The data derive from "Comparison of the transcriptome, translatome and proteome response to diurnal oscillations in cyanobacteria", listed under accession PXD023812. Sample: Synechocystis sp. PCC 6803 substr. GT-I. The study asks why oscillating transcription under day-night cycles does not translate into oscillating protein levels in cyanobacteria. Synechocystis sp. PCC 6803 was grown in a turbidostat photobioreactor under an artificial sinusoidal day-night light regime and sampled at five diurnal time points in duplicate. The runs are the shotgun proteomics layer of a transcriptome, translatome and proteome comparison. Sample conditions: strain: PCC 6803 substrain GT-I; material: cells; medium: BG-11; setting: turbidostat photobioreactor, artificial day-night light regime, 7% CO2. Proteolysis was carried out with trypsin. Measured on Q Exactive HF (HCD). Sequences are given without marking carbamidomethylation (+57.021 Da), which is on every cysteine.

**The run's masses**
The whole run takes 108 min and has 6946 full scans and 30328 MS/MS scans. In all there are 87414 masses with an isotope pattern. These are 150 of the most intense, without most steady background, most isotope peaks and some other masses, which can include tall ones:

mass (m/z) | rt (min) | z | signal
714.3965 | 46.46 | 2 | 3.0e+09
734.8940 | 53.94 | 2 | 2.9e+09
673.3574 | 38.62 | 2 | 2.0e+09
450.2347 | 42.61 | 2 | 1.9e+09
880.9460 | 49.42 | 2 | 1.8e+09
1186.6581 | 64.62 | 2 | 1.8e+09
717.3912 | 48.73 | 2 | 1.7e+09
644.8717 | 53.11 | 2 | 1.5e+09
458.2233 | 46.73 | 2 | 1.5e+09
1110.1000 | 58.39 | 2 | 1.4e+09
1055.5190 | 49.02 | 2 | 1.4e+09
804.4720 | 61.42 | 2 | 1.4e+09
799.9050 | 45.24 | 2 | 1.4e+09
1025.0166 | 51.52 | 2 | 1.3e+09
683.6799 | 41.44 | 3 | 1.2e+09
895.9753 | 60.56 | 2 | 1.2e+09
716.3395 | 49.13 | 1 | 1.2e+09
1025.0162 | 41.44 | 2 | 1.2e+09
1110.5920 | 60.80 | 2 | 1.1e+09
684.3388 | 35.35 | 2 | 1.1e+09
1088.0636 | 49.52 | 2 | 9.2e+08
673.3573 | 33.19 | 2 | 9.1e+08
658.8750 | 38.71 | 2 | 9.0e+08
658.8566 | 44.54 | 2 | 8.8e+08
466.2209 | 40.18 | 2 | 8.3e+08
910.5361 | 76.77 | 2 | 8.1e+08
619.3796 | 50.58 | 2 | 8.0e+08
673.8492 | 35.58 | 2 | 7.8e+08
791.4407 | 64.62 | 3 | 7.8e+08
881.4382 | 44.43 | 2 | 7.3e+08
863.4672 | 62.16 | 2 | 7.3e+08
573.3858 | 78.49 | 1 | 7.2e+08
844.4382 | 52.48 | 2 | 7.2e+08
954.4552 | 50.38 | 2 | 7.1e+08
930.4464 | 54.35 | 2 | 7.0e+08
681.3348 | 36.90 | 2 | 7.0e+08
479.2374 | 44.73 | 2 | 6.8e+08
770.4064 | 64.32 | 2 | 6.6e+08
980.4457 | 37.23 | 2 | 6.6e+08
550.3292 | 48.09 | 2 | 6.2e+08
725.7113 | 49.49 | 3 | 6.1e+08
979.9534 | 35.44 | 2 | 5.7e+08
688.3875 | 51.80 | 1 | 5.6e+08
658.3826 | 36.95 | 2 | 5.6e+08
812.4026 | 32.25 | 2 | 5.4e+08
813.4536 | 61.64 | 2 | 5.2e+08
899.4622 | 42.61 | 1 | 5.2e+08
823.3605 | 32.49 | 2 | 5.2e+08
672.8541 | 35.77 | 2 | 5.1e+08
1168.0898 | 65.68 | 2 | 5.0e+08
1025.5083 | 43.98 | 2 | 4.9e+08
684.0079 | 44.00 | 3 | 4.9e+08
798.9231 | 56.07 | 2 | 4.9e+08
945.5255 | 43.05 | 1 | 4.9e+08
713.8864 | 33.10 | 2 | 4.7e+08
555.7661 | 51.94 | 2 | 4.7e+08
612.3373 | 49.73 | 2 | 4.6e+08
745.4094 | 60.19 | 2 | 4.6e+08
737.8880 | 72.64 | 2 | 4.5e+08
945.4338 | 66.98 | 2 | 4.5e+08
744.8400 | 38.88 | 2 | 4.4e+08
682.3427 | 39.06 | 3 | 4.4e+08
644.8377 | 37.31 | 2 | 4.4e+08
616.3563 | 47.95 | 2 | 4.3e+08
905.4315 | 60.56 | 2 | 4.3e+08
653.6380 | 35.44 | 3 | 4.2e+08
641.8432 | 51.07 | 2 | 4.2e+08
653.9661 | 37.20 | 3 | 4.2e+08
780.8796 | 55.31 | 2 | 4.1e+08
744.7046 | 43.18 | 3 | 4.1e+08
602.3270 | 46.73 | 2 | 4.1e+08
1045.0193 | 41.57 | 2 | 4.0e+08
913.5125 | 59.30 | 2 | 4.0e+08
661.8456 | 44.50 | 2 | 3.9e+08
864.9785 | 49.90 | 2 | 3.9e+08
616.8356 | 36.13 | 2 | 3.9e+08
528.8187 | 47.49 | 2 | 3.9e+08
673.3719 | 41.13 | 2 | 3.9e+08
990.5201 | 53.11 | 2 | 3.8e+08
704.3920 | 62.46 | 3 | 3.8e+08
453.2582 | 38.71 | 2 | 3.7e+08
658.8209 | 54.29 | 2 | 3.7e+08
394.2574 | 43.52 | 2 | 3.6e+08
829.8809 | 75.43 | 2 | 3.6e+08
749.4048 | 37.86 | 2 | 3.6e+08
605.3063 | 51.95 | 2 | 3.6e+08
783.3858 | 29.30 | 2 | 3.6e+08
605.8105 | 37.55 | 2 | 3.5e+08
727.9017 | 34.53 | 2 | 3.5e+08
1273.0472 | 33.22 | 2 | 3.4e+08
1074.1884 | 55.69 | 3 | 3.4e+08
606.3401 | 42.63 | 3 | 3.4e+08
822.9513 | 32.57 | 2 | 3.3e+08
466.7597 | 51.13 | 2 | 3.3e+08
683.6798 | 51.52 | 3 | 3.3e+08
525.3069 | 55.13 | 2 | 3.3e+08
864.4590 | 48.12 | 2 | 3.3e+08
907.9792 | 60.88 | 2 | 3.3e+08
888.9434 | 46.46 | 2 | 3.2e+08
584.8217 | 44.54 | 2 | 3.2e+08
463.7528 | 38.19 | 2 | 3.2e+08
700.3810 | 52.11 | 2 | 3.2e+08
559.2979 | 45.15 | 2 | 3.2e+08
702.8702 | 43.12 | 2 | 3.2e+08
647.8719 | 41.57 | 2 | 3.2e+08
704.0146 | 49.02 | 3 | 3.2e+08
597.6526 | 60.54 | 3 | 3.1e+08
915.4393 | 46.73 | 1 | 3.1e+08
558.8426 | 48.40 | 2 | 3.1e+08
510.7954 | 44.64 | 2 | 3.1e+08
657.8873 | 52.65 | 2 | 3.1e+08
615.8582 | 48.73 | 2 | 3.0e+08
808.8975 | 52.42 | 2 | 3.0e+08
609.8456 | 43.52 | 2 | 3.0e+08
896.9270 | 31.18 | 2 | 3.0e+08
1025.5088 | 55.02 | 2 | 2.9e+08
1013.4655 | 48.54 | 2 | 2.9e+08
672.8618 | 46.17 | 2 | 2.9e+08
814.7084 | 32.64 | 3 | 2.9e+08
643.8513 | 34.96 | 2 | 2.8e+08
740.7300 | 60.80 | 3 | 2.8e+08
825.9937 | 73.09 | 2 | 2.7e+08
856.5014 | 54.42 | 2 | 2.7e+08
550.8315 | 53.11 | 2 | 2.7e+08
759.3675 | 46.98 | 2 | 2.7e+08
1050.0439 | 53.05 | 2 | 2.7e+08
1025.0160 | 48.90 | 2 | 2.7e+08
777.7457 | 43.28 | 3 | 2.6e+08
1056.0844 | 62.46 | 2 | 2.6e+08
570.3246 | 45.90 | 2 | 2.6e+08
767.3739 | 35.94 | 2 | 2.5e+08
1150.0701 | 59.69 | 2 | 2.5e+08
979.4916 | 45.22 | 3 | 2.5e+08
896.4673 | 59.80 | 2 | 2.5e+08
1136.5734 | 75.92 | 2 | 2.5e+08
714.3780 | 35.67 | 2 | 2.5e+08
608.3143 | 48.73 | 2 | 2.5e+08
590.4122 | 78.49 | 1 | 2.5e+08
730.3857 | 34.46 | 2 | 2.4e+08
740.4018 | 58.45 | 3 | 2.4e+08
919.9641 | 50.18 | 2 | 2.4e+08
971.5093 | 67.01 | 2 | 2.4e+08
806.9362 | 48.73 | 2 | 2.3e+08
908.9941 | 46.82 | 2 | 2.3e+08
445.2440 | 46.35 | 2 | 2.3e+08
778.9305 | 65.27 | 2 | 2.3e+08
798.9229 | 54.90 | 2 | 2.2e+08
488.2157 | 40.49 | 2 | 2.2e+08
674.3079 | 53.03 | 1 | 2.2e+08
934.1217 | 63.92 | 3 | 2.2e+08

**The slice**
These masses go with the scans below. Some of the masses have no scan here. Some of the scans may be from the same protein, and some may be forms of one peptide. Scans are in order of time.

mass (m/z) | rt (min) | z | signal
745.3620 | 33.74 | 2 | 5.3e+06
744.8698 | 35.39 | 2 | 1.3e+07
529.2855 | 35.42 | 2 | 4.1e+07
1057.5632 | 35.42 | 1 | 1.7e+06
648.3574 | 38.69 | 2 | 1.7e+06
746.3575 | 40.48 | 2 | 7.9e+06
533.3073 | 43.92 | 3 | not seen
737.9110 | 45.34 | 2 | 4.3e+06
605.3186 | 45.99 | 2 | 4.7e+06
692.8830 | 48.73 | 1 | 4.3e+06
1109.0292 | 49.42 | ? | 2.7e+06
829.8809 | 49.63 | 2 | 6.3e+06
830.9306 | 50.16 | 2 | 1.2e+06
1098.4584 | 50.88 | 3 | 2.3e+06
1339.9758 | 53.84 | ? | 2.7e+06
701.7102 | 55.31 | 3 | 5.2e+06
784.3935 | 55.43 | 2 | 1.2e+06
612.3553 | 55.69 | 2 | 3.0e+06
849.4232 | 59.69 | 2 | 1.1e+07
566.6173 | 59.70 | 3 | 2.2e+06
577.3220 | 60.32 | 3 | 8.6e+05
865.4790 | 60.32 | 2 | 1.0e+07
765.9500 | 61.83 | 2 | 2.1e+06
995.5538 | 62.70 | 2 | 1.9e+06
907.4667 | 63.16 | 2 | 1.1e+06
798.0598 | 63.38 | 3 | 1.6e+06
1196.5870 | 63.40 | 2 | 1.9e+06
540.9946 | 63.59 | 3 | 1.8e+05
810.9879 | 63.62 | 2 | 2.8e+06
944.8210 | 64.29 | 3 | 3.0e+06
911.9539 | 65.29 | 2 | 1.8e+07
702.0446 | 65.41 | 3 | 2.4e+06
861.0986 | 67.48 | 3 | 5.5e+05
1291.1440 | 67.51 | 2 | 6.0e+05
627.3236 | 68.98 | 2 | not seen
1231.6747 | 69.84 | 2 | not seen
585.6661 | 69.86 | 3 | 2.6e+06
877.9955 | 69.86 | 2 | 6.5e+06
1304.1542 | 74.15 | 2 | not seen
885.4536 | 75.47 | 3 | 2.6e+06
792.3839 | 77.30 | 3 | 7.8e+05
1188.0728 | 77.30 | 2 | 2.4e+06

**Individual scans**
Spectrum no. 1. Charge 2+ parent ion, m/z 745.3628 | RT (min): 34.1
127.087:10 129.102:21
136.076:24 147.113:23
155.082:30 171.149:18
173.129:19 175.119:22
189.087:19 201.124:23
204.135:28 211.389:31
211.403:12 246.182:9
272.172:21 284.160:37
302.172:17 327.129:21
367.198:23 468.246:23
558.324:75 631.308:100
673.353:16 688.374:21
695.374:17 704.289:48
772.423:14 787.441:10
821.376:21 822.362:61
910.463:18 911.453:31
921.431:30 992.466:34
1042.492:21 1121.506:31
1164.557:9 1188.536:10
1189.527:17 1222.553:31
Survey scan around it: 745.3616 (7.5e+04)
Annotation:
  147.11 y1
  246.18 y2
  558.32 y5
  673.35 y6
  772.42 y7
  468.25 y8^2
  1164.56 y10
  631.31 y11^2
  129.10 y1-H2O
  201.12 a2
  327.13 int PN(+0.98)N
  704.29 int PN(+0.98)NYVD
  136.08 immonium Y
Interpretation: IDPN(+0.98)NYVDPSQVK, weak or IDPNN(+0.98)YVDPSQVK, weak
Same sequence; the site is what is uncertain.

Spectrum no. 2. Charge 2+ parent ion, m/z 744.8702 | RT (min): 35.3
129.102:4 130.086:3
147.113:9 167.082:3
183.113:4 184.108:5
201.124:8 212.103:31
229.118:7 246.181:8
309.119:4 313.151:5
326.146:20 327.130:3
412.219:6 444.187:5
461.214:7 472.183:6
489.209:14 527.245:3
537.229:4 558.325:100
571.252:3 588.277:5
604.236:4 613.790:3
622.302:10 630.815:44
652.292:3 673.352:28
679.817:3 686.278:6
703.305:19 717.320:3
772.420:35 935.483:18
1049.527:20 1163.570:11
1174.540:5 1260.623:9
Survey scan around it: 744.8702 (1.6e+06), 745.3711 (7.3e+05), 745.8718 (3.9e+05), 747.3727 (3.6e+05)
Annotation:
  147.11 y1
  246.18 y2
  558.33 y5
  673.35 y6
  772.42 y7
  935.48 y8
  1049.53 y9
  1163.57 y10
  1260.62 y11
  630.82 y11^2
  229.12 b2
  717.32 b6
  129.10 y1-H2O
  130.09 y1-NH3
  622.30 y11-NH3^2
  679.82 y12-NH3^2
  537.23 b5-NH3
  201.12 a2
  184.11 int PN-CO
  212.10 int PN
  313.15 int PSQ
  326.15 int PNN
  327.13 int DPN
  412.22 int PSQV
  489.21 int PNNY
  588.28 int PNNYV
  703.31 int PNNYVD
Interpretation: IDPNNYVDPSQVK, very strong

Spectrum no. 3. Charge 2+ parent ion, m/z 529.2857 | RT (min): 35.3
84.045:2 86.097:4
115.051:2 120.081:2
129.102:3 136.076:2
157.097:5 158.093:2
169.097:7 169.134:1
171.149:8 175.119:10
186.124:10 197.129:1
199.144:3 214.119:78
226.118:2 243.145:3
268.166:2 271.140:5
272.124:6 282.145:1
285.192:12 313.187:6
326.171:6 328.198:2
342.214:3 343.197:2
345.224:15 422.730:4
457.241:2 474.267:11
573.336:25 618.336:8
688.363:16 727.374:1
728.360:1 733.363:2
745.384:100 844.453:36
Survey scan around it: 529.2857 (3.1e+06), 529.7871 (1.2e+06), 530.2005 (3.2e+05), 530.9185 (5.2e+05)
Annotation:
  175.12 y1
  345.22 y3
  474.27 y4
  573.34 y5
  688.36 y6
  745.38 y7
  844.45 y8
  422.73 y8^2
  115.05 b2
  214.12 b3
  313.19 b4
  158.09 y1-NH3
  328.20 y3-NH3
  457.24 y4-NH3
  727.37 y7-H2O
  728.36 y7-NH3
  186.12 a3
  285.19 a4
  129.10 int GV-CO
  157.10 int GV
  171.15 int VV-CO
  199.14 int VV
  272.12 int VGD
  84.05 immonium E-H2O
  86.10 immonium L/I
Interpretation: GGVVGDVEGLR, very strong

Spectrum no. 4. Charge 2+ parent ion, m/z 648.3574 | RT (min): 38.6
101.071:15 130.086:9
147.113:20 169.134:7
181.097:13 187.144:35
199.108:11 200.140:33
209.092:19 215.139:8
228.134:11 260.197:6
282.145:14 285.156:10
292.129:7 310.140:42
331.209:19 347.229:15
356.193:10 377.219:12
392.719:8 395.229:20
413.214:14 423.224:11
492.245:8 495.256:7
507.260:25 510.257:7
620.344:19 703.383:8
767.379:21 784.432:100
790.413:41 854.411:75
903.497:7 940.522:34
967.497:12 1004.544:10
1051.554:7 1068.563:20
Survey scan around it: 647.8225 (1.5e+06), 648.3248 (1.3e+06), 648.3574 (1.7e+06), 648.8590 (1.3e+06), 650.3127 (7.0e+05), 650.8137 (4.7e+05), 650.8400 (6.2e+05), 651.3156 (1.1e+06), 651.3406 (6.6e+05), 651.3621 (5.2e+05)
Annotation:
  331.21 y3
  784.43 y7
  392.72 y7^2
  940.52 y9
  228.13 b2
  356.19 b3
  413.21 b4
  1051.55 y10-NH3
  495.26 b5-NH3
  200.14 a2
  285.16 int QGV
  101.07 immonium Q
Interpretation: NLQGVPQIDGVR, strong
Apparently also in the isolation window: EPTLSM(+15.99)ICSIK [z=2] - y1 147.11, y2 260.20, y3 347.23, y4 507.26, y5 620.34, y6 767.38, y7 854.41, y8 967.50

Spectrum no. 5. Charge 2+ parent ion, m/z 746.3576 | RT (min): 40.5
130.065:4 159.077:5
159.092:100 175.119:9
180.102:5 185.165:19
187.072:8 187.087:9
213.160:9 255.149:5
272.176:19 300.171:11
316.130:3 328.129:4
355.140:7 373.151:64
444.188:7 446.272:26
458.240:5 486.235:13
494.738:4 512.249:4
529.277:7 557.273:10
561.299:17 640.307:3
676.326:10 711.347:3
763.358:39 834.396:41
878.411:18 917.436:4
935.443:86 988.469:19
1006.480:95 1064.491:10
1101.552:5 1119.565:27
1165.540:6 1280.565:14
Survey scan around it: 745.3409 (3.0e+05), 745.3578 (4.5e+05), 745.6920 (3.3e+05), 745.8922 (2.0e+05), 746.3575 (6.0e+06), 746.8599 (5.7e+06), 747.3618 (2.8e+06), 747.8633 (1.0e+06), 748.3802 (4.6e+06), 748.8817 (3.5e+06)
Annotation:
  175.12 y1
  446.27 y4
  561.30 y5
  676.33 y6
  763.36 y7
  834.40 y8
  935.44 y9
  1006.48 y10
  1119.57 y11
  187.07 b2
  373.15 b3
  486.24 b4
  557.27 b5
  917.44 y9-H2O
  988.47 y10-H2O
  494.74 y10-H2O^2
  1101.55 y11-H2O
  355.14 b3-H2O
  640.31 b6-H2O
  711.35 b7-H2O
  159.08 a2
  458.24 a4
  529.28 a5
  272.18 int WL-CO
  300.17 int WL
  316.13 int EW
  159.09 immonium W
Interpretation: GEWLATASDDGTIR, very strong

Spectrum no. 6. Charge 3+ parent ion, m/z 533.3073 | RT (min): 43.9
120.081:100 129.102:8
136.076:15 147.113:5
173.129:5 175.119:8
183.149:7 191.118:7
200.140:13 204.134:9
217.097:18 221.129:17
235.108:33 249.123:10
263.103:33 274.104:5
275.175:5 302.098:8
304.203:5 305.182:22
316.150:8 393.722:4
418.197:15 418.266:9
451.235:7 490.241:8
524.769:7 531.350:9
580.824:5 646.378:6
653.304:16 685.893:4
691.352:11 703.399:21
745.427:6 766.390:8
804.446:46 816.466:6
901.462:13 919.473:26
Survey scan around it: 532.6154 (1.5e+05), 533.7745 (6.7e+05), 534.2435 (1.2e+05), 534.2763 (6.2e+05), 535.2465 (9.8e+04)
Annotation:
  175.12 y1
  691.35 y5
  580.82 y9^2
  685.89 y11^2
  703.40 b12-H2O^2
  200.14 a2
  136.08 immonium Y
Interpretation: NIPILDLKPQYQR, strong
Apparently also in the isolation window: FDTGDLLTGK [z=2] - y1 147.11, y2 204.13, b2 263.10, y3 305.18, y4 418.27, y5 531.35, y6 646.38, y8 804.45, y9 919.47

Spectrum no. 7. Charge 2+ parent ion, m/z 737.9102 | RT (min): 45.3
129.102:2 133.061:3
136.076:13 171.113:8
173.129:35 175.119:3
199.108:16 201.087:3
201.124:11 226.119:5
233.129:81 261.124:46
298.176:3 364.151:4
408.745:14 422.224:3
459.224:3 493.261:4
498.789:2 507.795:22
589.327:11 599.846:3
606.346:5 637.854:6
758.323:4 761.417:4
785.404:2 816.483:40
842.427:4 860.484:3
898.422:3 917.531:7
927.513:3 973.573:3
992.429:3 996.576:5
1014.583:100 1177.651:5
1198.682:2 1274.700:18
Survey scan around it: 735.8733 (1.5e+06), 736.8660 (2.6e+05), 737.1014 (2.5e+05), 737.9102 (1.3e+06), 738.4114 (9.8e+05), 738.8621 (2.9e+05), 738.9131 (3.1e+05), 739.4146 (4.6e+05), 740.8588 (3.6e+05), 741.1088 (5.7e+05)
Annotation:
  422.22 y4
  493.26 y5
  606.35 y6
  816.48 y8
  408.75 y8^2
  917.53 y9
  1014.58 y10
  507.80 y10^2
  1177.65 y11
  589.33 y11^2
  1274.70 y12
  637.85 y12^2
  201.12 b2
  298.18 b3
  129.10 y1-H2O
  996.58 y10-H2O
  498.79 y10-H2O^2
  173.13 a2
  171.11 int PT-CO
  199.11 int PT
  233.13 int PY-CO
  261.12 int PY
  459.22 int PYPT
  136.08 immonium Y
Interpretation: TVPYPTPLLATSSK, very strong

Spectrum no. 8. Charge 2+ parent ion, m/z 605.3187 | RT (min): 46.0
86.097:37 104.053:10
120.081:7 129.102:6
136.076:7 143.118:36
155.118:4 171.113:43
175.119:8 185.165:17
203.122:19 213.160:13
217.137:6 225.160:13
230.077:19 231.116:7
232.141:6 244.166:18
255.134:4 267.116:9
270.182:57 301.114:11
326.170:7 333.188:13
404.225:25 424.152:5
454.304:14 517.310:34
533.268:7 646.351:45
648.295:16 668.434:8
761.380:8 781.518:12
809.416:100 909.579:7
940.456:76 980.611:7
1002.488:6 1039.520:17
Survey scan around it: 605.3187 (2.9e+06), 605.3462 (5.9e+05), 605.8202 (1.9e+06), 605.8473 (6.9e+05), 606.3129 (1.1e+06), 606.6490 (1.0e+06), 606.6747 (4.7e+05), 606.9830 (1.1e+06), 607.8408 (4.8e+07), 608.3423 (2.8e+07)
Annotation:
  175.12 y1
  232.14 y2
  333.19 y3
  404.23 y4
  517.31 y5
  646.35 y6
  809.42 y7
  940.46 y8
  1039.52 y9
  171.11 b2
  270.18 b3
  143.12 a2
  185.17 int LV-CO
  203.12 int VM-CO
  213.16 int LV
  231.12 int VM
  424.15 int MYE
  86.10 immonium L/I
  104.05 immonium M
  136.08 immonium Y
Interpretation: GLVMYEIATGR, very strong

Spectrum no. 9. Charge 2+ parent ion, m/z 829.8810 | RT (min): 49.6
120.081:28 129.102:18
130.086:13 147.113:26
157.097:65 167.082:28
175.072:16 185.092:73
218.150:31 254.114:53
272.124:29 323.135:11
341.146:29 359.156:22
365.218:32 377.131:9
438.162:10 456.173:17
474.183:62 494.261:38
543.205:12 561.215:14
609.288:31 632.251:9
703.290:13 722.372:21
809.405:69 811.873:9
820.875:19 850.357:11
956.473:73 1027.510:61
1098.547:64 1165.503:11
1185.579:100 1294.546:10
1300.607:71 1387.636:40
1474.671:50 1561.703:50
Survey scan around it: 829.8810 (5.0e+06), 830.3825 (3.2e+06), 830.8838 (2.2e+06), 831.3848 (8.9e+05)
Annotation:
  147.11 y1
  218.15 y2
  365.22 y3
  494.26 y4
  609.29 y5
  722.37 y6
  809.41 y7
  956.47 y8
  1027.51 y9
  1098.55 y10
  1185.58 y11
  1300.61 y12
  1387.64 y13
  1474.67 y14
  1561.70 y15
  185.09 b2
  272.12 b3
  359.16 b4
  474.18 b5
  561.22 b6
  632.25 b7
  703.29 b8
  850.36 b9
  1165.50 b12
  1294.55 b13
  129.10 y1-H2O
  130.09 y1-NH3
  167.08 b2-H2O
  254.11 b3-H2O
  341.15 b4-H2O
  456.17 b5-H2O
  543.21 b6-H2O
  157.10 a2
  820.88 precursor-H2O^2
  175.07 int SS
  377.13 int SSSN(+0.98)
  120.08 immonium F
Interpretation: PSSSN(+0.98)SAAFSLDEFAK, very strong

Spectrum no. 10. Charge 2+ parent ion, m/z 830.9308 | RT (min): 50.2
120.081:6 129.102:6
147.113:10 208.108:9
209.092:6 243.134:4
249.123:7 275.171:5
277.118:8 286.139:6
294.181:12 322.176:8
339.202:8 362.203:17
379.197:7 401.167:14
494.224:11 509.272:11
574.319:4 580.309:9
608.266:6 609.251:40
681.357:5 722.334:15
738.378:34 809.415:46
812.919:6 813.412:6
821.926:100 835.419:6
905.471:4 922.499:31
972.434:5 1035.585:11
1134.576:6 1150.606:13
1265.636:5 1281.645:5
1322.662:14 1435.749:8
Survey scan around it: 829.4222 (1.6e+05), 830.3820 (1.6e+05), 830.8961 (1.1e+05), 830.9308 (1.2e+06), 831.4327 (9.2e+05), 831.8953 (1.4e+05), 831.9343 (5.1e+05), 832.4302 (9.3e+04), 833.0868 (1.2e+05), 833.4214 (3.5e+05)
Annotation:
  147.11 y1
  275.17 y2
  362.20 y3
  509.27 y4
  580.31 y5
  681.36 y6
  738.38 y7
  809.42 y8
  922.50 y9
  1035.59 y10
  1150.61 y11
  1265.64 y12
  1322.66 y13
  1435.75 y14
  339.20 b3
  129.10 y1-H2O
  208.11 b2-H2O
  209.09 b2-NH3
  322.18 b3-NH3
  379.20 b4-NH3
  494.22 b5-NH3
  608.27 b6-H2O
  609.25 b6-NH3
  722.33 b7-NH3
  835.42 b8-NH3
  905.47 b9-H2O
  1134.58 b12-H2O
  1281.65 b13-H2O
  821.93 precursor-H2O^2
  286.14 int IGD
  401.17 int IGDD
  120.08 immonium F
Interpretation: QPIGDDLLAGTAFSQK, very strong

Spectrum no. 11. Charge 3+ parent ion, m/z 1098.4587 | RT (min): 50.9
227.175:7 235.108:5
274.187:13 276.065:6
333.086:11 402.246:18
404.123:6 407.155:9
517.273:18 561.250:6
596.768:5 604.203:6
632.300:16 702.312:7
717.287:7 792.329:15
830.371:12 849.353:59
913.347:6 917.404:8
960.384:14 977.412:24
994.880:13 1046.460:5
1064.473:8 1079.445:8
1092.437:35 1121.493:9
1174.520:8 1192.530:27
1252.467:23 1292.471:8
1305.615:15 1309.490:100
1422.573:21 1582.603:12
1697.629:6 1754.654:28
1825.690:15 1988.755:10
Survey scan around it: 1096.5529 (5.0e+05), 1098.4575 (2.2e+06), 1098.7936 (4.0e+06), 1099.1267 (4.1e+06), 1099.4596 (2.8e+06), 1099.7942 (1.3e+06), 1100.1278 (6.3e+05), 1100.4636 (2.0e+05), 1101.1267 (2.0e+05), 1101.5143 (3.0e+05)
Annotation:
  274.19 y2
  402.25 y3
  517.27 y4
  632.30 y5
  792.33 y6
  849.35 y7
  977.41 y8
  1092.44 y9
  1252.47 y10
  1309.49 y11
  1422.57 y12
  1582.60 y13
  1697.63 y14
  1754.65 y15
  1825.69 y16
  913.35 y16^2
  1988.76 y17
  994.88 y17^2
  227.18 b2
  702.31 b6
  830.37 b7
  917.40 b8
  1064.47 b9
  1121.49 b10
  1192.53 b11
  1305.62 b12
  960.38 y8-NH3
  1292.47 y11-NH3
  1046.46 b9-H2O
  1174.52 b11-H2O
  235.11 int SF
  276.07 int DC
  333.09 int GDC
  404.12 int CDQ
  407.16 int YAGD
Interpretation: IIEDCAQSFGAIYAGDCLGCDQGCDDQVR, very strong

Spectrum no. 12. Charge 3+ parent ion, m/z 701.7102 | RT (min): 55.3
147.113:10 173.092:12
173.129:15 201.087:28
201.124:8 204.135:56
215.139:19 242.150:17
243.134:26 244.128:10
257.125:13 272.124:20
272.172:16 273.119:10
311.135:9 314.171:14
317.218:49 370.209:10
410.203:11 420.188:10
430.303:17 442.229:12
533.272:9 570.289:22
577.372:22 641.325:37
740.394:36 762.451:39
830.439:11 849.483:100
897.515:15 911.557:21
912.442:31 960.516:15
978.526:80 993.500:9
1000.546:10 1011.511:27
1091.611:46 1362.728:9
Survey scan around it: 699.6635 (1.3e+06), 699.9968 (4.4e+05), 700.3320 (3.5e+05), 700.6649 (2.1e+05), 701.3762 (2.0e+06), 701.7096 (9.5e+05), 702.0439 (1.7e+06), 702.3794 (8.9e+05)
Annotation:
  147.11 y1
  204.14 y2
  317.22 y3
  430.30 y4
  577.37 y5
  762.45 y7
  849.48 y8
  978.53 y9
  1091.61 y10
  1362.73 y13
  201.09 b2
  314.17 b3
  442.23 b4
  570.29 b5
  641.33 b6
  740.39 b7
  912.44 b9
  1011.51 b10
  960.52 y9-H2O
  993.50 b10-H2O
  173.09 a2
  215.14 int EI-CO
  242.15 int IQ
  243.13 int EI
  257.13 int QQ
  272.12 int VN(+0.98)G
  273.12 int SGQ
  370.21 int IQQ
  420.19 int SGQF
Interpretation: AEIQQAVN(+0.98)GVLESGQFILGK selected as M+1, strong

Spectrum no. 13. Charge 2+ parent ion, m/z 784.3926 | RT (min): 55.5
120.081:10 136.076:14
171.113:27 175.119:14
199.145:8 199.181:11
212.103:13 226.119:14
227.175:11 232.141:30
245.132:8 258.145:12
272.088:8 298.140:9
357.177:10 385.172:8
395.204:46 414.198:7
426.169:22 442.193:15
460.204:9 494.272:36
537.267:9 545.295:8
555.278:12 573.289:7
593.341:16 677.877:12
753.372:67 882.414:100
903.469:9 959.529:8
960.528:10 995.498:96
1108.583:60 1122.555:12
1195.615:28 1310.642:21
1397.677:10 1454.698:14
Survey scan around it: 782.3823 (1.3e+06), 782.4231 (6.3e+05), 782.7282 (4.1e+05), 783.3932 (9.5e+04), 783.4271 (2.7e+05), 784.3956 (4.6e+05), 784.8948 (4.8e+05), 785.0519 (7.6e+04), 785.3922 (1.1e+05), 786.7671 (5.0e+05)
Annotation:
  175.12 y1
  232.14 y2
  395.20 y3
  494.27 y4
  593.34 y5
  753.37 y6
  882.41 y7
  995.50 y8
  1108.58 y9
  1195.62 y10
  1310.64 y11
  1397.68 y12
  1454.70 y13
  171.11 b2
  258.15 b3
  460.20 b5
  573.29 b6
  442.19 b5-H2O
  555.28 b6-H2O
  545.30 a6
  199.15 int VV
  199.18 int LL-CO
  227.18 int LL
  136.08 immonium Y
Interpretation: LGSN(+0.98)SLLECVVYGR, very strong

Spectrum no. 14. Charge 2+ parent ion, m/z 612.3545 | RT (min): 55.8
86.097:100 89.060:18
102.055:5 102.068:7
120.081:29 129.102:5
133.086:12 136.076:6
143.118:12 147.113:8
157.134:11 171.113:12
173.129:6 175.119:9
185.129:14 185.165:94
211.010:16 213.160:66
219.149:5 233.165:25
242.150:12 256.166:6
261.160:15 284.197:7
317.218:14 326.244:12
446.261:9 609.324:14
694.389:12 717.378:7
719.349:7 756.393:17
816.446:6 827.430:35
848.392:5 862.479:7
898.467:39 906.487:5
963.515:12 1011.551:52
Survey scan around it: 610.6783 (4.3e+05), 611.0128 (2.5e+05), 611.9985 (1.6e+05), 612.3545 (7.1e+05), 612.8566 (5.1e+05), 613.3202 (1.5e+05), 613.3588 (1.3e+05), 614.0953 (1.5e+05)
Annotation:
  147.11 y1
  317.22 y3
  446.26 y4
  609.32 y5
  756.39 y6
  827.43 y7
  898.47 y8
  1011.55 y9
  213.16 b2
  326.24 b3
  129.10 y1-H2O
  185.17 a2
  143.12 int GL-CO
  157.13 int LA-CO
  171.11 int GL
  185.13 int LA
  256.17 int LAA
  284.20 int VLA
  86.10 immonium L/I
  102.06 immonium E
  120.08 immonium F
  136.08 immonium Y
Interpretation: LVLAAFYEGLK, very strong

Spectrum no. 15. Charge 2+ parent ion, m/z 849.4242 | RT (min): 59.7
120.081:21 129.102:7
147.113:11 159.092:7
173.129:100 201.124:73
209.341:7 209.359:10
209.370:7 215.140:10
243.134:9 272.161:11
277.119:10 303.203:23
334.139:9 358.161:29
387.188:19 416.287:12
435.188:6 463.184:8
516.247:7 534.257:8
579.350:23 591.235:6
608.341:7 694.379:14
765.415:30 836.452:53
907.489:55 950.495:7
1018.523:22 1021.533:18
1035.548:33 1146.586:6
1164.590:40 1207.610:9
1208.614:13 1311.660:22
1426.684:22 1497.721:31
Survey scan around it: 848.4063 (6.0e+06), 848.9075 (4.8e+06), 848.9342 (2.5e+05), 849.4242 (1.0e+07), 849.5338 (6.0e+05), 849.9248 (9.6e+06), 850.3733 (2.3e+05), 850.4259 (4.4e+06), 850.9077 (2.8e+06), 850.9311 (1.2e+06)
Annotation:
  147.11 y1
  303.20 y3
  416.29 y4
  579.35 y5
  694.38 y6
  765.42 y7
  836.45 y8
  907.49 y9
  1035.55 y10
  1164.59 y11
  1311.66 y12
  1426.68 y13
  1497.72 y14
  201.12 b2
  272.16 b3
  387.19 b4
  534.26 b5
  129.10 y1-H2O
  1018.52 y10-NH3
  1146.59 y11-H2O
  516.25 b5-H2O
  173.13 a2
  277.12 int FE
  334.14 int ADF
  463.18 int ADFE
  120.08 immonium F
Interpretation: TVADFEQAAADYLGVK, very strong
Apparently also in the isolation window: LEDMWAENVFNLSK [z=2] - b2 243.13, b3 358.16, y5 608.34, y8 950.50, y9 1021.53, y10 1207.61

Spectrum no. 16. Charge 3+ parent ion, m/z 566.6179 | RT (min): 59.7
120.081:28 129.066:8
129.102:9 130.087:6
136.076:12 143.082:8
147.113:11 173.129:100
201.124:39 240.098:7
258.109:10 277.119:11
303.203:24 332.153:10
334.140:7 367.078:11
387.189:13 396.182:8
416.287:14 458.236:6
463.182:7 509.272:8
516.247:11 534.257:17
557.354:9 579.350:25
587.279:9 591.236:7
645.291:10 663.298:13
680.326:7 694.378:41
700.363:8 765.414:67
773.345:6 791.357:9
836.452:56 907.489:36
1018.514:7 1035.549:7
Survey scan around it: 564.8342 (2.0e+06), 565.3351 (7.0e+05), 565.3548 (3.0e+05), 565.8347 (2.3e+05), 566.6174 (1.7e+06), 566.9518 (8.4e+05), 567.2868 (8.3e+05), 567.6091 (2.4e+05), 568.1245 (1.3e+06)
Same neutral mass as scan 15, in a different charge state and at about the same time. Shared peaks include scan 15's y3, y4, y5, y6, y7, y8, y9 and y10.
Annotation:
  147.11 y1
  303.20 y3
  416.29 y4
  579.35 y5
  694.38 y6
  765.41 y7
  836.45 y8
  907.49 y9
  1035.55 y10
  201.12 b2
  387.19 b4
  534.26 b5
  663.30 b6
  791.36 b7
  129.10 y1-H2O
  130.09 y1-NH3
  1018.51 y10-NH3
  509.27 y10-H2O^2
  516.25 b5-H2O
  645.29 b6-H2O
  773.35 b7-H2O
  173.13 a2
  143.08 int AA
  240.10 int EQ-H2O
  258.11 int EQ
  277.12 int FE
  334.14 int ADF
  463.18 int ADFE
  120.08 immonium F
  136.08 immonium Y
Interpretation: TVADFEQAAADYLGVK, very strong

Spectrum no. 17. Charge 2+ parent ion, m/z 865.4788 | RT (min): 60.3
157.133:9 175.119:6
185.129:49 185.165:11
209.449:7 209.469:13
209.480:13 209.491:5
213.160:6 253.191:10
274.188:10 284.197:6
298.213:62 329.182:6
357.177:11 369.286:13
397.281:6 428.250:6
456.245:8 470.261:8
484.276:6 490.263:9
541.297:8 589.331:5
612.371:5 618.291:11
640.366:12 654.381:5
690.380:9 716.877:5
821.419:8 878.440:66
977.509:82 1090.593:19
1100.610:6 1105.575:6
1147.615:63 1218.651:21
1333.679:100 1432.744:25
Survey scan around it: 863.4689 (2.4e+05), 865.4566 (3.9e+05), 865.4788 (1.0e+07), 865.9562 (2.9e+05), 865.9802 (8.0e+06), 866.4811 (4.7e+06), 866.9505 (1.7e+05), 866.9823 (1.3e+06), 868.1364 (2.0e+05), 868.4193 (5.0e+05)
Annotation:
  175.12 y1
  274.19 y2
  490.26 y4
  589.33 y5
  690.38 y6
  821.42 y7
  878.44 y8
  977.51 y9
  1090.59 y10
  1147.62 y11
  1218.65 y12
  1333.68 y13
  1432.74 y14
  716.88 y14^2
  185.13 b2
  298.21 b3
  397.28 b4
  640.37 b7
  157.13 a2
  369.29 a4
  612.37 a7
  185.17 int LV-CO
  213.16 int LV
  284.20 int ALV
  357.18 int N(+0.98)AGI
Interpretation: IALVN(+0.98)AGIVGMTVSEVR, very strong

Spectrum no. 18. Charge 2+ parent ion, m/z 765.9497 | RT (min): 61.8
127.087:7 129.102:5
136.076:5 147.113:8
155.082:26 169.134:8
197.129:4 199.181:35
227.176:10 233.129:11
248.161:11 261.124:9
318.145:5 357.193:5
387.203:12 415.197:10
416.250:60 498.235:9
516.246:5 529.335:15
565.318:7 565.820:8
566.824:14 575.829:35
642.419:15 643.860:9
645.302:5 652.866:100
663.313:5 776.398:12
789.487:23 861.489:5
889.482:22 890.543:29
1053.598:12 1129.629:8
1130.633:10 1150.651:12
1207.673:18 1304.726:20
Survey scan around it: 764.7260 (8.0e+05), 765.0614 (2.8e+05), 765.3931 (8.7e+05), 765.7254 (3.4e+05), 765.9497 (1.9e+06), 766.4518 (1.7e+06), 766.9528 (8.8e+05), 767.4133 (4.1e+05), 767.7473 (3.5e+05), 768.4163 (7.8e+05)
Annotation:
  147.11 y1
  248.16 y2
  416.25 y4
  529.34 y5
  642.42 y6
  789.49 y7
  890.54 y8
  1053.60 y9
  1150.65 y10
  575.83 y10^2
  1207.67 y11
  1304.73 y12
  652.87 y12^2
  227.18 b2
  889.48 b8
  129.10 y1-H2O
  566.82 y10-H2O^2
  643.86 y12-H2O^2
  199.18 a2
  861.49 a8
  127.09 int PG-CO
  155.08 int PG
  233.13 int PY-CO
  261.12 int PY
  318.15 int GPY
  415.20 int PGPY
  516.25 int PGPYT
  663.31 int PGPYTF
  136.08 immonium Y
Interpretation: LIPGPYTFLLPATK, very strong

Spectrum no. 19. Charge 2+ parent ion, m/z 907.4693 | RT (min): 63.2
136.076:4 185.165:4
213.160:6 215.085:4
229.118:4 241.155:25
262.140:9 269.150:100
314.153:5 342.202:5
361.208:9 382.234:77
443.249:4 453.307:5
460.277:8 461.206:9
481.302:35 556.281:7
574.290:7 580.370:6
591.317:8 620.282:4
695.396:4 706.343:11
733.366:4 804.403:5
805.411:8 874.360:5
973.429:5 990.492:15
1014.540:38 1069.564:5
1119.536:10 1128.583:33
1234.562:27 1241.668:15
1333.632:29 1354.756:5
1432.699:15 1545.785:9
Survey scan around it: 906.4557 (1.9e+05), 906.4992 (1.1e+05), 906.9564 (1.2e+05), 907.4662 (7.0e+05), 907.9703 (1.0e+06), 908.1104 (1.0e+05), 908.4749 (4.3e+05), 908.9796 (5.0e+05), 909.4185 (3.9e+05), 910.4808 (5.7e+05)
Annotation:
  262.14 y2
  361.21 y3
  460.28 y4
  591.32 y5
  706.34 y6
  805.41 y7
  990.49 y9
  1119.54 y10
  1234.56 y11
  1333.63 y12
  1432.70 y13
  1545.79 y14
  269.15 b2
  382.23 b3
  481.30 b4
  580.37 b5
  695.40 b6
  443.25 y4-NH3
  574.29 y5-NH3
  241.16 a2
  453.31 a4
  185.17 int IV-CO
  213.16 int IV
  342.20 int EIV
Interpretation: (+26.02)-IEIVVDEGQVDMVVDK, strong

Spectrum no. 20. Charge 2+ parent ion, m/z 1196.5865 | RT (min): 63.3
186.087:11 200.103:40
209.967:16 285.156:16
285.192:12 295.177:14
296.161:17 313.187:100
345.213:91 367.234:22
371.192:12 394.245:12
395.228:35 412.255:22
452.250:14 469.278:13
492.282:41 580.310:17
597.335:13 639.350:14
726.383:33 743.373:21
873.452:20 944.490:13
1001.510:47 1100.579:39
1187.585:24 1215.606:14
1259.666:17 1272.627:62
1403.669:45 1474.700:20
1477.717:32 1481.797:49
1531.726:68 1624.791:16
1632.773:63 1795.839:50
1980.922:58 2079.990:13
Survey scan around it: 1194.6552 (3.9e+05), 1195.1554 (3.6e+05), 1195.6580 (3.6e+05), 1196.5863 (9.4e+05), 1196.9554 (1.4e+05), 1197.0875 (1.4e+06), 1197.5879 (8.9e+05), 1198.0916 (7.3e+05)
Annotation:
  345.21 y3
  492.28 y4
  639.35 y5
  726.38 y6
  873.45 y7
  944.49 y8
  1001.51 y9
  1100.58 y10
  1215.61 y11
  1272.63 y12
  1403.67 y13
  1474.70 y14
  1531.73 y15
  1632.77 y16
  1795.84 y17
  1980.92 y19
  2079.99 y20
  200.10 b2
  313.19 b3
  412.26 b4
  469.28 b5
  597.34 b6
  295.18 b3-H2O
  296.16 b3-NH3
  394.25 b4-H2O
  395.23 b4-NH3
  452.25 b5-NH3
  580.31 b6-NH3
  743.37 b7-NH3
  285.19 a3
  1187.59 precursor-H2O^2
  186.09 int GQ
  285.16 int VGQ
Interpretation: QALVGQYTGAMGDVGAFSFFPTK, very strong

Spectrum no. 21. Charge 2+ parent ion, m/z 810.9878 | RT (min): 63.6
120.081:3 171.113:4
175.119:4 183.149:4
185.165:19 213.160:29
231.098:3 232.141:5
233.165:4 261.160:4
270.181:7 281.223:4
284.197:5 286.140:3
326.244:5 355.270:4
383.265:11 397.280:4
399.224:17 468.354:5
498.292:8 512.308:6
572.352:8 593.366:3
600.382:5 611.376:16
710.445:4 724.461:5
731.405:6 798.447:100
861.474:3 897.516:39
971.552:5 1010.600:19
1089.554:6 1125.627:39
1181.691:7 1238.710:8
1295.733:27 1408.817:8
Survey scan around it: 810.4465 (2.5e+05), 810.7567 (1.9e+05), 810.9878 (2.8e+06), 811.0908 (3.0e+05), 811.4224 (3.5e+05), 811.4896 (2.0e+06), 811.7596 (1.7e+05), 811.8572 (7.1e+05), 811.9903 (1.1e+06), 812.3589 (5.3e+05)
Annotation:
  175.12 y1
  572.35 y5
  798.45 y7
  897.52 y8
  1010.60 y9
  1125.63 y10
  1238.71 y11
  1295.73 y12
  1408.82 y13
  213.16 b2
  326.24 b3
  383.27 b4
  611.38 b6
  724.46 b7
  593.37 b6-H2O
  185.17 a2
  355.27 a4
  171.11 int LG
  284.20 int LLG
  286.14 int GLD
  397.28 int LLGL
  399.22 int LGLD
Interpretation: VLLGLDIVPEGLQVR, very strong

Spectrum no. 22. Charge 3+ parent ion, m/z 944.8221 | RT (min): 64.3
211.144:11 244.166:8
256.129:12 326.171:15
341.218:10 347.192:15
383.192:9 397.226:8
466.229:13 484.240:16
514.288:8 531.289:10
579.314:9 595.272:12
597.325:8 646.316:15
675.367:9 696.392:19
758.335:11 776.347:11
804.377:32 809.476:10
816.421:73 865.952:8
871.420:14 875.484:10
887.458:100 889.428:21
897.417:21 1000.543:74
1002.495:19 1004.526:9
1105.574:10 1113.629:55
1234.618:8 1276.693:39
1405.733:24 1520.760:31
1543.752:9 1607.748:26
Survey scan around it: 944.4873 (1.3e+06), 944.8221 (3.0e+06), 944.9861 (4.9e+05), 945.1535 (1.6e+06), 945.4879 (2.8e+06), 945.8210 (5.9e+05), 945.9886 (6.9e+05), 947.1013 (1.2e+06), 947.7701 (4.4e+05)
Annotation:
  347.19 y3
  675.37 y6
  875.48 y8
  1004.53 y9
  1105.57 y10
  1234.62 y11
  1607.75 y14
  804.38 y14^2
  897.42 y15^2
  1002.50 y17^2
  514.29 b5
  1543.75 y14-CH4SO
  696.39 b7-H2O
  809.48 b8-H2O
  397.23 int PIW
Interpretation: LATEVLSLPIWPEM(+15.99)ETETVQTVAEK selected as M+2, strong

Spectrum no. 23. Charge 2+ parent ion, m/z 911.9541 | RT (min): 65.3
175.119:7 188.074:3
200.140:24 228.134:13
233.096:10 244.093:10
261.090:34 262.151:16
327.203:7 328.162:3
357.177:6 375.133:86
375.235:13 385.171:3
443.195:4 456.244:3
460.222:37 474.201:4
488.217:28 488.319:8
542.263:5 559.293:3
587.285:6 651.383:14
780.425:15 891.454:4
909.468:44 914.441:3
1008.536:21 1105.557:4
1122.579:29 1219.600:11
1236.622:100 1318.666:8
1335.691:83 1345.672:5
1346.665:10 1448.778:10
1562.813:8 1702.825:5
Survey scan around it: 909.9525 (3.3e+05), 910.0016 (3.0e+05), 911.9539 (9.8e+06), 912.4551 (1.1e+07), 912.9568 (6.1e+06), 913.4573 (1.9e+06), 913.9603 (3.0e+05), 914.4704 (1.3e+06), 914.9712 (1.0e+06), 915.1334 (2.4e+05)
Annotation:
  175.12 y1
  262.15 y2
  375.24 y3
  488.32 y4
  651.38 y5
  780.43 y6
  909.47 y7
  1008.54 y8
  1122.58 y9
  1236.62 y10
  1335.69 y11
  1448.78 y12
  1562.81 y13
  261.09 b2
  375.13 b3
  488.22 b4
  587.29 b5
  914.44 b8
  891.45 y7-H2O
  1105.56 y9-NH3
  1219.60 y10-NH3
  1318.67 y11-NH3
  233.10 a2
  460.22 a4
  559.29 a5
  200.14 int NI-CO
  228.13 int NI
  244.09 int EN
  327.20 int NIV
  328.16 int VNN
  357.18 int ENI
  456.24 int ENIV
Interpretation: MENIVNNVEEYLLSR, very strong

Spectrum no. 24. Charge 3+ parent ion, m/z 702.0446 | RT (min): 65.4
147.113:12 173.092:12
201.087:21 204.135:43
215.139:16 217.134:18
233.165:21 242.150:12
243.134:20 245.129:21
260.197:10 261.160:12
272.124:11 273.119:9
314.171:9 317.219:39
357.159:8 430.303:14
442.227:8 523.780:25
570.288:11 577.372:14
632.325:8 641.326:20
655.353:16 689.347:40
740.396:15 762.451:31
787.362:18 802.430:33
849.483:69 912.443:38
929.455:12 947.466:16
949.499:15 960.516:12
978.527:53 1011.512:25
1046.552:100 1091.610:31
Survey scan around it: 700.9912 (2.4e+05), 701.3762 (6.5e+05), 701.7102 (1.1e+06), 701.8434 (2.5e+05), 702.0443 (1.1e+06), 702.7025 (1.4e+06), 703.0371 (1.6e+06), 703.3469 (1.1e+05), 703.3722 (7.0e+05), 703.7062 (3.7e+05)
Annotation:
  147.11 y1
  204.14 y2
  317.22 y3
  430.30 y4
  577.37 y5
  762.45 y7
  849.48 y8
  978.53 y9
  1091.61 y10
  201.09 b2
  314.17 b3
  442.23 b4
  570.29 b5
  641.33 b6
  740.40 b7
  912.44 b9
  1011.51 b10
  960.52 y9-H2O
  173.09 a2
  215.14 int EI-CO
  233.17 int FI-CO
  242.15 int IQ
  243.13 int EI
  261.16 int FI
  272.12 int VN(+0.98)G
  273.12 int SGQ
Interpretation: AEIQQAVN(+0.98)GVLESGQFILGK selected as M+2, strong

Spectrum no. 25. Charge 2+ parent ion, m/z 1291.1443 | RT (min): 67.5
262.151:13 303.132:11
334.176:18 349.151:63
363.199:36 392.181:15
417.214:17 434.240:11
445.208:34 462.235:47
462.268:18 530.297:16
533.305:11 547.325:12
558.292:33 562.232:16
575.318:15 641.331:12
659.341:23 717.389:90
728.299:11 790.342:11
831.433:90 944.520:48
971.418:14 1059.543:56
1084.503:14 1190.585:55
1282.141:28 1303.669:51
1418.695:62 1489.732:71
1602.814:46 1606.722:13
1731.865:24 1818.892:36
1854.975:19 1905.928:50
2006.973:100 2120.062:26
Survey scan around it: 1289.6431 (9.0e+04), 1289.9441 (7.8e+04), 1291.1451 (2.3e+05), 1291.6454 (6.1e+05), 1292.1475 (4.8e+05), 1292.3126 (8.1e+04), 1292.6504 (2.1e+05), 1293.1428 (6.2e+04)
Annotation:
  262.15 y2
  363.20 y3
  462.27 y4
  533.31 y5
  717.39 y7
  831.43 y8
  944.52 y9
  1059.54 y10
  1190.59 y11
  1303.67 y12
  1418.70 y13
  1489.73 y14
  1602.81 y15
  1731.87 y16
  1818.89 y17
  1905.93 y18
  2006.97 y19
  349.15 b3
  462.24 b4
  575.32 b5
  445.21 b4-NH3
  558.29 b5-NH3
  659.34 b6-NH3
  434.24 a4
  547.33 a5
  1282.14 precursor-H2O^2
  334.18 int GYL
Interpretation: QGYLITSSELADLMDINPSAVTSR, very strong

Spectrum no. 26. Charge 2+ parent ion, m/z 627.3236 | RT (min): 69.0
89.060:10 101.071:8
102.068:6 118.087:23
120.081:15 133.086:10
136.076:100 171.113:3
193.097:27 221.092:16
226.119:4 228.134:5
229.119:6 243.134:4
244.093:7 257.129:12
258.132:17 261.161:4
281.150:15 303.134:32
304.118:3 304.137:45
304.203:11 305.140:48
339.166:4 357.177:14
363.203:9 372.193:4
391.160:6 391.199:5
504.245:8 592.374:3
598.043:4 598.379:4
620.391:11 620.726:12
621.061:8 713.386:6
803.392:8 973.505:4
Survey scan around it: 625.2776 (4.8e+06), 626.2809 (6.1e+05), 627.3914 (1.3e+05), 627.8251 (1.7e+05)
Annotation:
  118.09 y1
  281.15 y2
  229.12 b2
  357.18 b3
  504.25 b4
  803.39 b7
  973.51 b9
  339.17 b3-H2O
  228.13 int GLG
  391.16 int DQF
  391.20 int GLGY
  101.07 immonium Q
  120.08 immonium F
  136.08 immonium Y
Interpretation: LDQFLEGLGYV, very strong

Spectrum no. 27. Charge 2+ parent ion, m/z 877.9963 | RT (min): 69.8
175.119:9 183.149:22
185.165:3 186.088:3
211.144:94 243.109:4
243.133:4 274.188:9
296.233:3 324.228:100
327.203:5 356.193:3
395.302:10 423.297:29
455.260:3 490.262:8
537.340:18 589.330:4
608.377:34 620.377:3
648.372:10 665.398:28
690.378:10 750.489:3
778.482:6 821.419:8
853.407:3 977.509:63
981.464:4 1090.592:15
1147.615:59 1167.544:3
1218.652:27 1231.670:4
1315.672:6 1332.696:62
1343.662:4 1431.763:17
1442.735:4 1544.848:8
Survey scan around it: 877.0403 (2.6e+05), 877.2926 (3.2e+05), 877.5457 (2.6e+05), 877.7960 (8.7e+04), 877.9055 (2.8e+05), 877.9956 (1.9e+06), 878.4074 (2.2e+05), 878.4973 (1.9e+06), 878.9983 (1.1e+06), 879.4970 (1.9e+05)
Compared with scan 17, the neutral mass is about 25.04 Da heavier. Shared peaks include scan 17's y4, y5, y6, y7, y9, y10, y11 and y12. Shifted by that mass: that scan's b7 to 665.40.
Annotation:
  175.12 y1
  274.19 y2
  490.26 y4
  589.33 y5
  690.38 y6
  821.42 y7
  977.51 y9
  1090.59 y10
  1147.62 y11
  1218.65 y12
  1332.70 y13
  1431.76 y14
  1544.85 y15
  211.14 b2
  324.23 b3
  423.30 b4
  537.34 b5
  608.38 b6
  665.40 b7
  778.48 b8
  1315.67 y13-NH3
  648.37 b7-NH3
  183.15 a2
  296.23 a3
  395.30 a4
  750.49 a8
  186.09 int NA
  243.11 int NAG
  327.20 int LVN
  356.19 int NAGI
Interpretation: (+26.02)-IALVNAGIVGMTVSEVR, strong

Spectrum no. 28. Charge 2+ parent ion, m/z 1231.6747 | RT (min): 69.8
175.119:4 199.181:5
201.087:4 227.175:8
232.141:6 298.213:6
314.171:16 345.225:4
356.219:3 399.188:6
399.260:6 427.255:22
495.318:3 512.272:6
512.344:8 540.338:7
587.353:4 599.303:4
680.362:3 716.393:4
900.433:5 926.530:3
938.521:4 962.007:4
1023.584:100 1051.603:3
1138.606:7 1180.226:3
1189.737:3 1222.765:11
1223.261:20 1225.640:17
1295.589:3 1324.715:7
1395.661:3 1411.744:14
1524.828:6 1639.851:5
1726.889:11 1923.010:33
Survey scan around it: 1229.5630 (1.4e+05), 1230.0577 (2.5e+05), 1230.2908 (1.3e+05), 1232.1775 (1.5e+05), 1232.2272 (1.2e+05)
Annotation:
  175.12 y1
  232.14 y2
  345.23 y3
  587.35 y5
  716.39 y6
  926.53 y8
  1023.58 y9
  1138.61 y10
  1225.64 y11
  1411.74 y13
  1524.83 y14
  1639.85 y15
  1726.89 y16
  1923.01 y18
  962.01 y18^2
  227.18 b2
  298.21 b3
  427.26 b4
  540.34 b5
  938.52 b9
  1051.60 b10
  199.18 a2
  399.26 a4
  512.34 a5
  201.09 int AE
  314.17 int LAE
  356.22 int EII
  399.19 int PVSD
  512.27 int PVSDL
  599.30 int PVSDLS
Interpretation: LLAELPVSDLSVSDPPIEEIIGR, very strong

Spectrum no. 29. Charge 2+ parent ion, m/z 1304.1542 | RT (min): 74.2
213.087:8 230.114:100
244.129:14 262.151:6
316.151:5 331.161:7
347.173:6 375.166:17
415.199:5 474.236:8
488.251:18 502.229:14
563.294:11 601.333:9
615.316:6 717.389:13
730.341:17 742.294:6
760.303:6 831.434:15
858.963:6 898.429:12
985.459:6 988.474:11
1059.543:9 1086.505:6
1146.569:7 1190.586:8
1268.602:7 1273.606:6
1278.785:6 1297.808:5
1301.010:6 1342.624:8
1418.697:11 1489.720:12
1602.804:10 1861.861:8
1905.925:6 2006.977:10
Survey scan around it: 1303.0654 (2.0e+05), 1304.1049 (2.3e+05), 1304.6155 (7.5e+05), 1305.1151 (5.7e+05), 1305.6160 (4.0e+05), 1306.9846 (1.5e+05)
Compared with scan 25, the neutral mass is about 26.02 Da heavier. Recurring here: that scan's y8, y10, y11, y13, y14, y15, y18 and y19. Shifted by that mass: scan 25's b3 to 375.17, b4 to 488.25, b5 to 601.33.
Annotation:
  262.15 y2
  717.39 y7
  831.43 y8
  1059.54 y10
  1190.59 y11
  1418.70 y13
  1489.72 y14
  1602.80 y15
  1905.93 y18
  2006.98 y19
  375.17 b3
  488.25 b4
  601.33 b5
  347.17 a3
Interpretation: (+26.02)-QGYLITSSELADLMDINPSAVTSR, strong

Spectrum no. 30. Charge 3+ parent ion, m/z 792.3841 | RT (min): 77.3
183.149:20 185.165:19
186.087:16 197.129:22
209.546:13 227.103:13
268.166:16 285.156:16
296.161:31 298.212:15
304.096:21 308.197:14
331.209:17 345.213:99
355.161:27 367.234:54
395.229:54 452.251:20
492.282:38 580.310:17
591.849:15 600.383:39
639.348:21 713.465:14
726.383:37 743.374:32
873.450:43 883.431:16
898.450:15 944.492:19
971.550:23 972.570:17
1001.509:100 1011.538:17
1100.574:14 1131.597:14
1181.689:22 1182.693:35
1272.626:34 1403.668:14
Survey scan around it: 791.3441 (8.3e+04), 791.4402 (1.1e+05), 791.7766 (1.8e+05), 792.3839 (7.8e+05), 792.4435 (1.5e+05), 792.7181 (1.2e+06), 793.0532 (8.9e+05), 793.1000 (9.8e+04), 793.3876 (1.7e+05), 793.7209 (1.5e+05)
Against scan 20, the neutral mass is about 17.03 Da lighter. Recurring here: that scan's y5, y6, y7, y8, y9, y10, y12 and y13. Shifted by that mass: that scan's b3 to 296.16, b4 to 395.23, b5 to 452.25, b6 to 580.31.
Annotation:
  345.21 y3
  492.28 y4
  639.35 y5
  726.38 y6
  873.45 y7
  944.49 y8
  1001.51 y9
  1100.57 y10
  1272.63 y12
  1403.67 y13
  296.16 b3
  395.23 b4
  452.25 b5
  580.31 b6
  743.37 b7
  883.43 b9-H2O
  268.17 a3
  367.23 a4
  186.09 int GQ
  285.16 int VGQ
  304.10 int MGD
Interpretation: (-17.03)-QALVGQYTGAMGDVGAFSFFPTK, very strong
Apparently also in the isolation window: LVTYGVVSGDVTPIEEIGLVGVR [z=3] - y3 331.21, y6 600.38, y7 713.47, y9 971.55, y11 1181.69

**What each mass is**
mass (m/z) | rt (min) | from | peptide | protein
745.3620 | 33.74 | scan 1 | IDPN(+0.98)NYVDPSQVK (site uncertain) | Slr2144 protein (P73681)
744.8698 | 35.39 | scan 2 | IDPNNYVDPSQVK | Slr2144 protein (P73681)
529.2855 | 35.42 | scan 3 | GGVVGDVEGLR | rps1b
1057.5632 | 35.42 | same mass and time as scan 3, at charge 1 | GGVVGDVEGLR | rps1b
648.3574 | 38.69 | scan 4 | NLQGVPQIDGVR | Slr0930 protein (Q55502)
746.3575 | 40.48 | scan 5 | GEWLATASDDGTIR | slr1409
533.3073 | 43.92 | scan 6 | NIPILDLKPQYQR | degT
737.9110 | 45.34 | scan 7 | TVPYPTPLLATSSK | Slr0930 protein (Q55502)
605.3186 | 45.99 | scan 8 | GLVMYEIATGR | frdA
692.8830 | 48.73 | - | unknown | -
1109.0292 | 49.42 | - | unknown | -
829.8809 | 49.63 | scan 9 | PSSSN(+0.98)SAAFSLDEFAK | rps1b
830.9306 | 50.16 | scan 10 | QPIGDDLLAGTAFSQK | Slr2144 protein (P73681)
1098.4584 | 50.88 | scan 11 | IIEDCAQSFGAIYAGDCLGCDQGCDDQVR | degT
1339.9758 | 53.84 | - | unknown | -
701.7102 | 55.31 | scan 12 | AEIQQAVN(+0.98)GVLESGQFILGK selected as M+1 | degT
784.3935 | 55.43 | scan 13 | LGSN(+0.98)SLLECVVYGR | frdA
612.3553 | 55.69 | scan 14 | LVLAAFYEGLK | Slr6096 protein (Q6YRQ8)
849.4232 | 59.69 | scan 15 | TVADFEQAAADYLGVK | degT
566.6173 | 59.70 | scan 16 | TVADFEQAAADYLGVK | degT
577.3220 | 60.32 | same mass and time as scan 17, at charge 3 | IALVN(+0.98)AGIVGMTVSEVR | glnB
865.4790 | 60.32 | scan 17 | IALVN(+0.98)AGIVGMTVSEVR | glnB
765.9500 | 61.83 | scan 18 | LIPGPYTFLLPATK | Sll0216 protein (P72724)
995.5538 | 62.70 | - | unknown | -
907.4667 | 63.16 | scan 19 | (+26.02)-IEIVVDEGQVDMVVDK | glnB
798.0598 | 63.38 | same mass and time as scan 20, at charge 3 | QALVGQYTGAMGDVGAFSFFPTK | degT
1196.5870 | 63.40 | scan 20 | QALVGQYTGAMGDVGAFSFFPTK | degT
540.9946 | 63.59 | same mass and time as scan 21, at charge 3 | VLLGLDIVPEGLQVR | kaiB3
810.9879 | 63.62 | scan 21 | VLLGLDIVPEGLQVR | kaiB3
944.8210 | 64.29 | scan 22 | LATEVLSLPIWPEM(+15.99)ETETVQTVAEK selected as M+2 | degT
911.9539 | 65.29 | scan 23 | MENIVNNVEEYLLSR | Ssl1918 protein (P73031)
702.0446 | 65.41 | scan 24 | AEIQQAVN(+0.98)GVLESGQFILGK selected as M+2 | degT
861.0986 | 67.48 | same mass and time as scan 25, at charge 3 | QGYLITSSELADLMDINPSAVTSR | Ssl1918 protein (P73031)
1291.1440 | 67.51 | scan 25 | QGYLITSSELADLMDINPSAVTSR | Ssl1918 protein (P73031)
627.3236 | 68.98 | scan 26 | LDQFLEGLGYV | Slr6096 protein (Q6YRQ8)
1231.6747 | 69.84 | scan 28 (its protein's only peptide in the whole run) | LLAELPVSDLSVSDPPIEEIIGR | ABC transporter (P73329) (rests on one peptide)
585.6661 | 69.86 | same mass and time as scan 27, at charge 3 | (+26.02)-IALVNAGIVGMTVSEVR | glnB
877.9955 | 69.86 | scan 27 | (+26.02)-IALVNAGIVGMTVSEVR | glnB
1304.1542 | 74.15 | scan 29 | (+26.02)-QGYLITSSELADLMDINPSAVTSR | Ssl1918 protein (P73031)
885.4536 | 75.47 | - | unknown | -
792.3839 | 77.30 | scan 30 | (-17.03)-QALVGQYTGAMGDVGAFSFFPTK | degT
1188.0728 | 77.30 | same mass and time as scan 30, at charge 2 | (-17.03)-QALVGQYTGAMGDVGAFSFFPTK | degT

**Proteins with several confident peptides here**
- Scans 1, 2 and 10: 2 peptides of Slr2144 protein (slr2144, P73681). These scans cover residues 230-258 of its 301 residues.
- Scans 3 and 9: 2 peptides of Small ribosomal subunit protein bS1B (rps1b, P74142). These scans cover residues 2-17 and 129-139 of its 305 residues.
- Scans 4 and 7: 2 peptides of Slr0930 protein (slr0930, Q55502). These scans cover residues 2-15 and 195-206 of its 436 residues.
- Scans 6, 11, 12, 15, 16, 20, 22, 24 and 30: 6 peptides of Pleiotropic regulatory protein (degT, P74668). These scans cover residues 2-14, 17-52, 154-205 and 353-377 of its 385 residues.
- Scans 8 and 13: 2 peptides of Succinate dehydrogenase flavoprotein subunit (frdA, P73479). These scans cover residues 170-180 and 390-403 of its 575 residues.
- Scans 14 and 26: 2 peptides of Slr6096 protein (slr6096, Q6YRQ8). These scans cover residues 310-320 and 363-373 of its 373 residues.
- Scans 17, 19 and 27: 2 peptides of Nitrogen regulatory protein P-II (glnB, Q55247). These scans cover residues 18-34 and 61-76 of its 112 residues.
- Scans 23, 25 and 29: 2 peptides of Ssl1918 protein (ssl1918, P73031). These scans cover residues 8-22 and 45-68 of its 97 residues.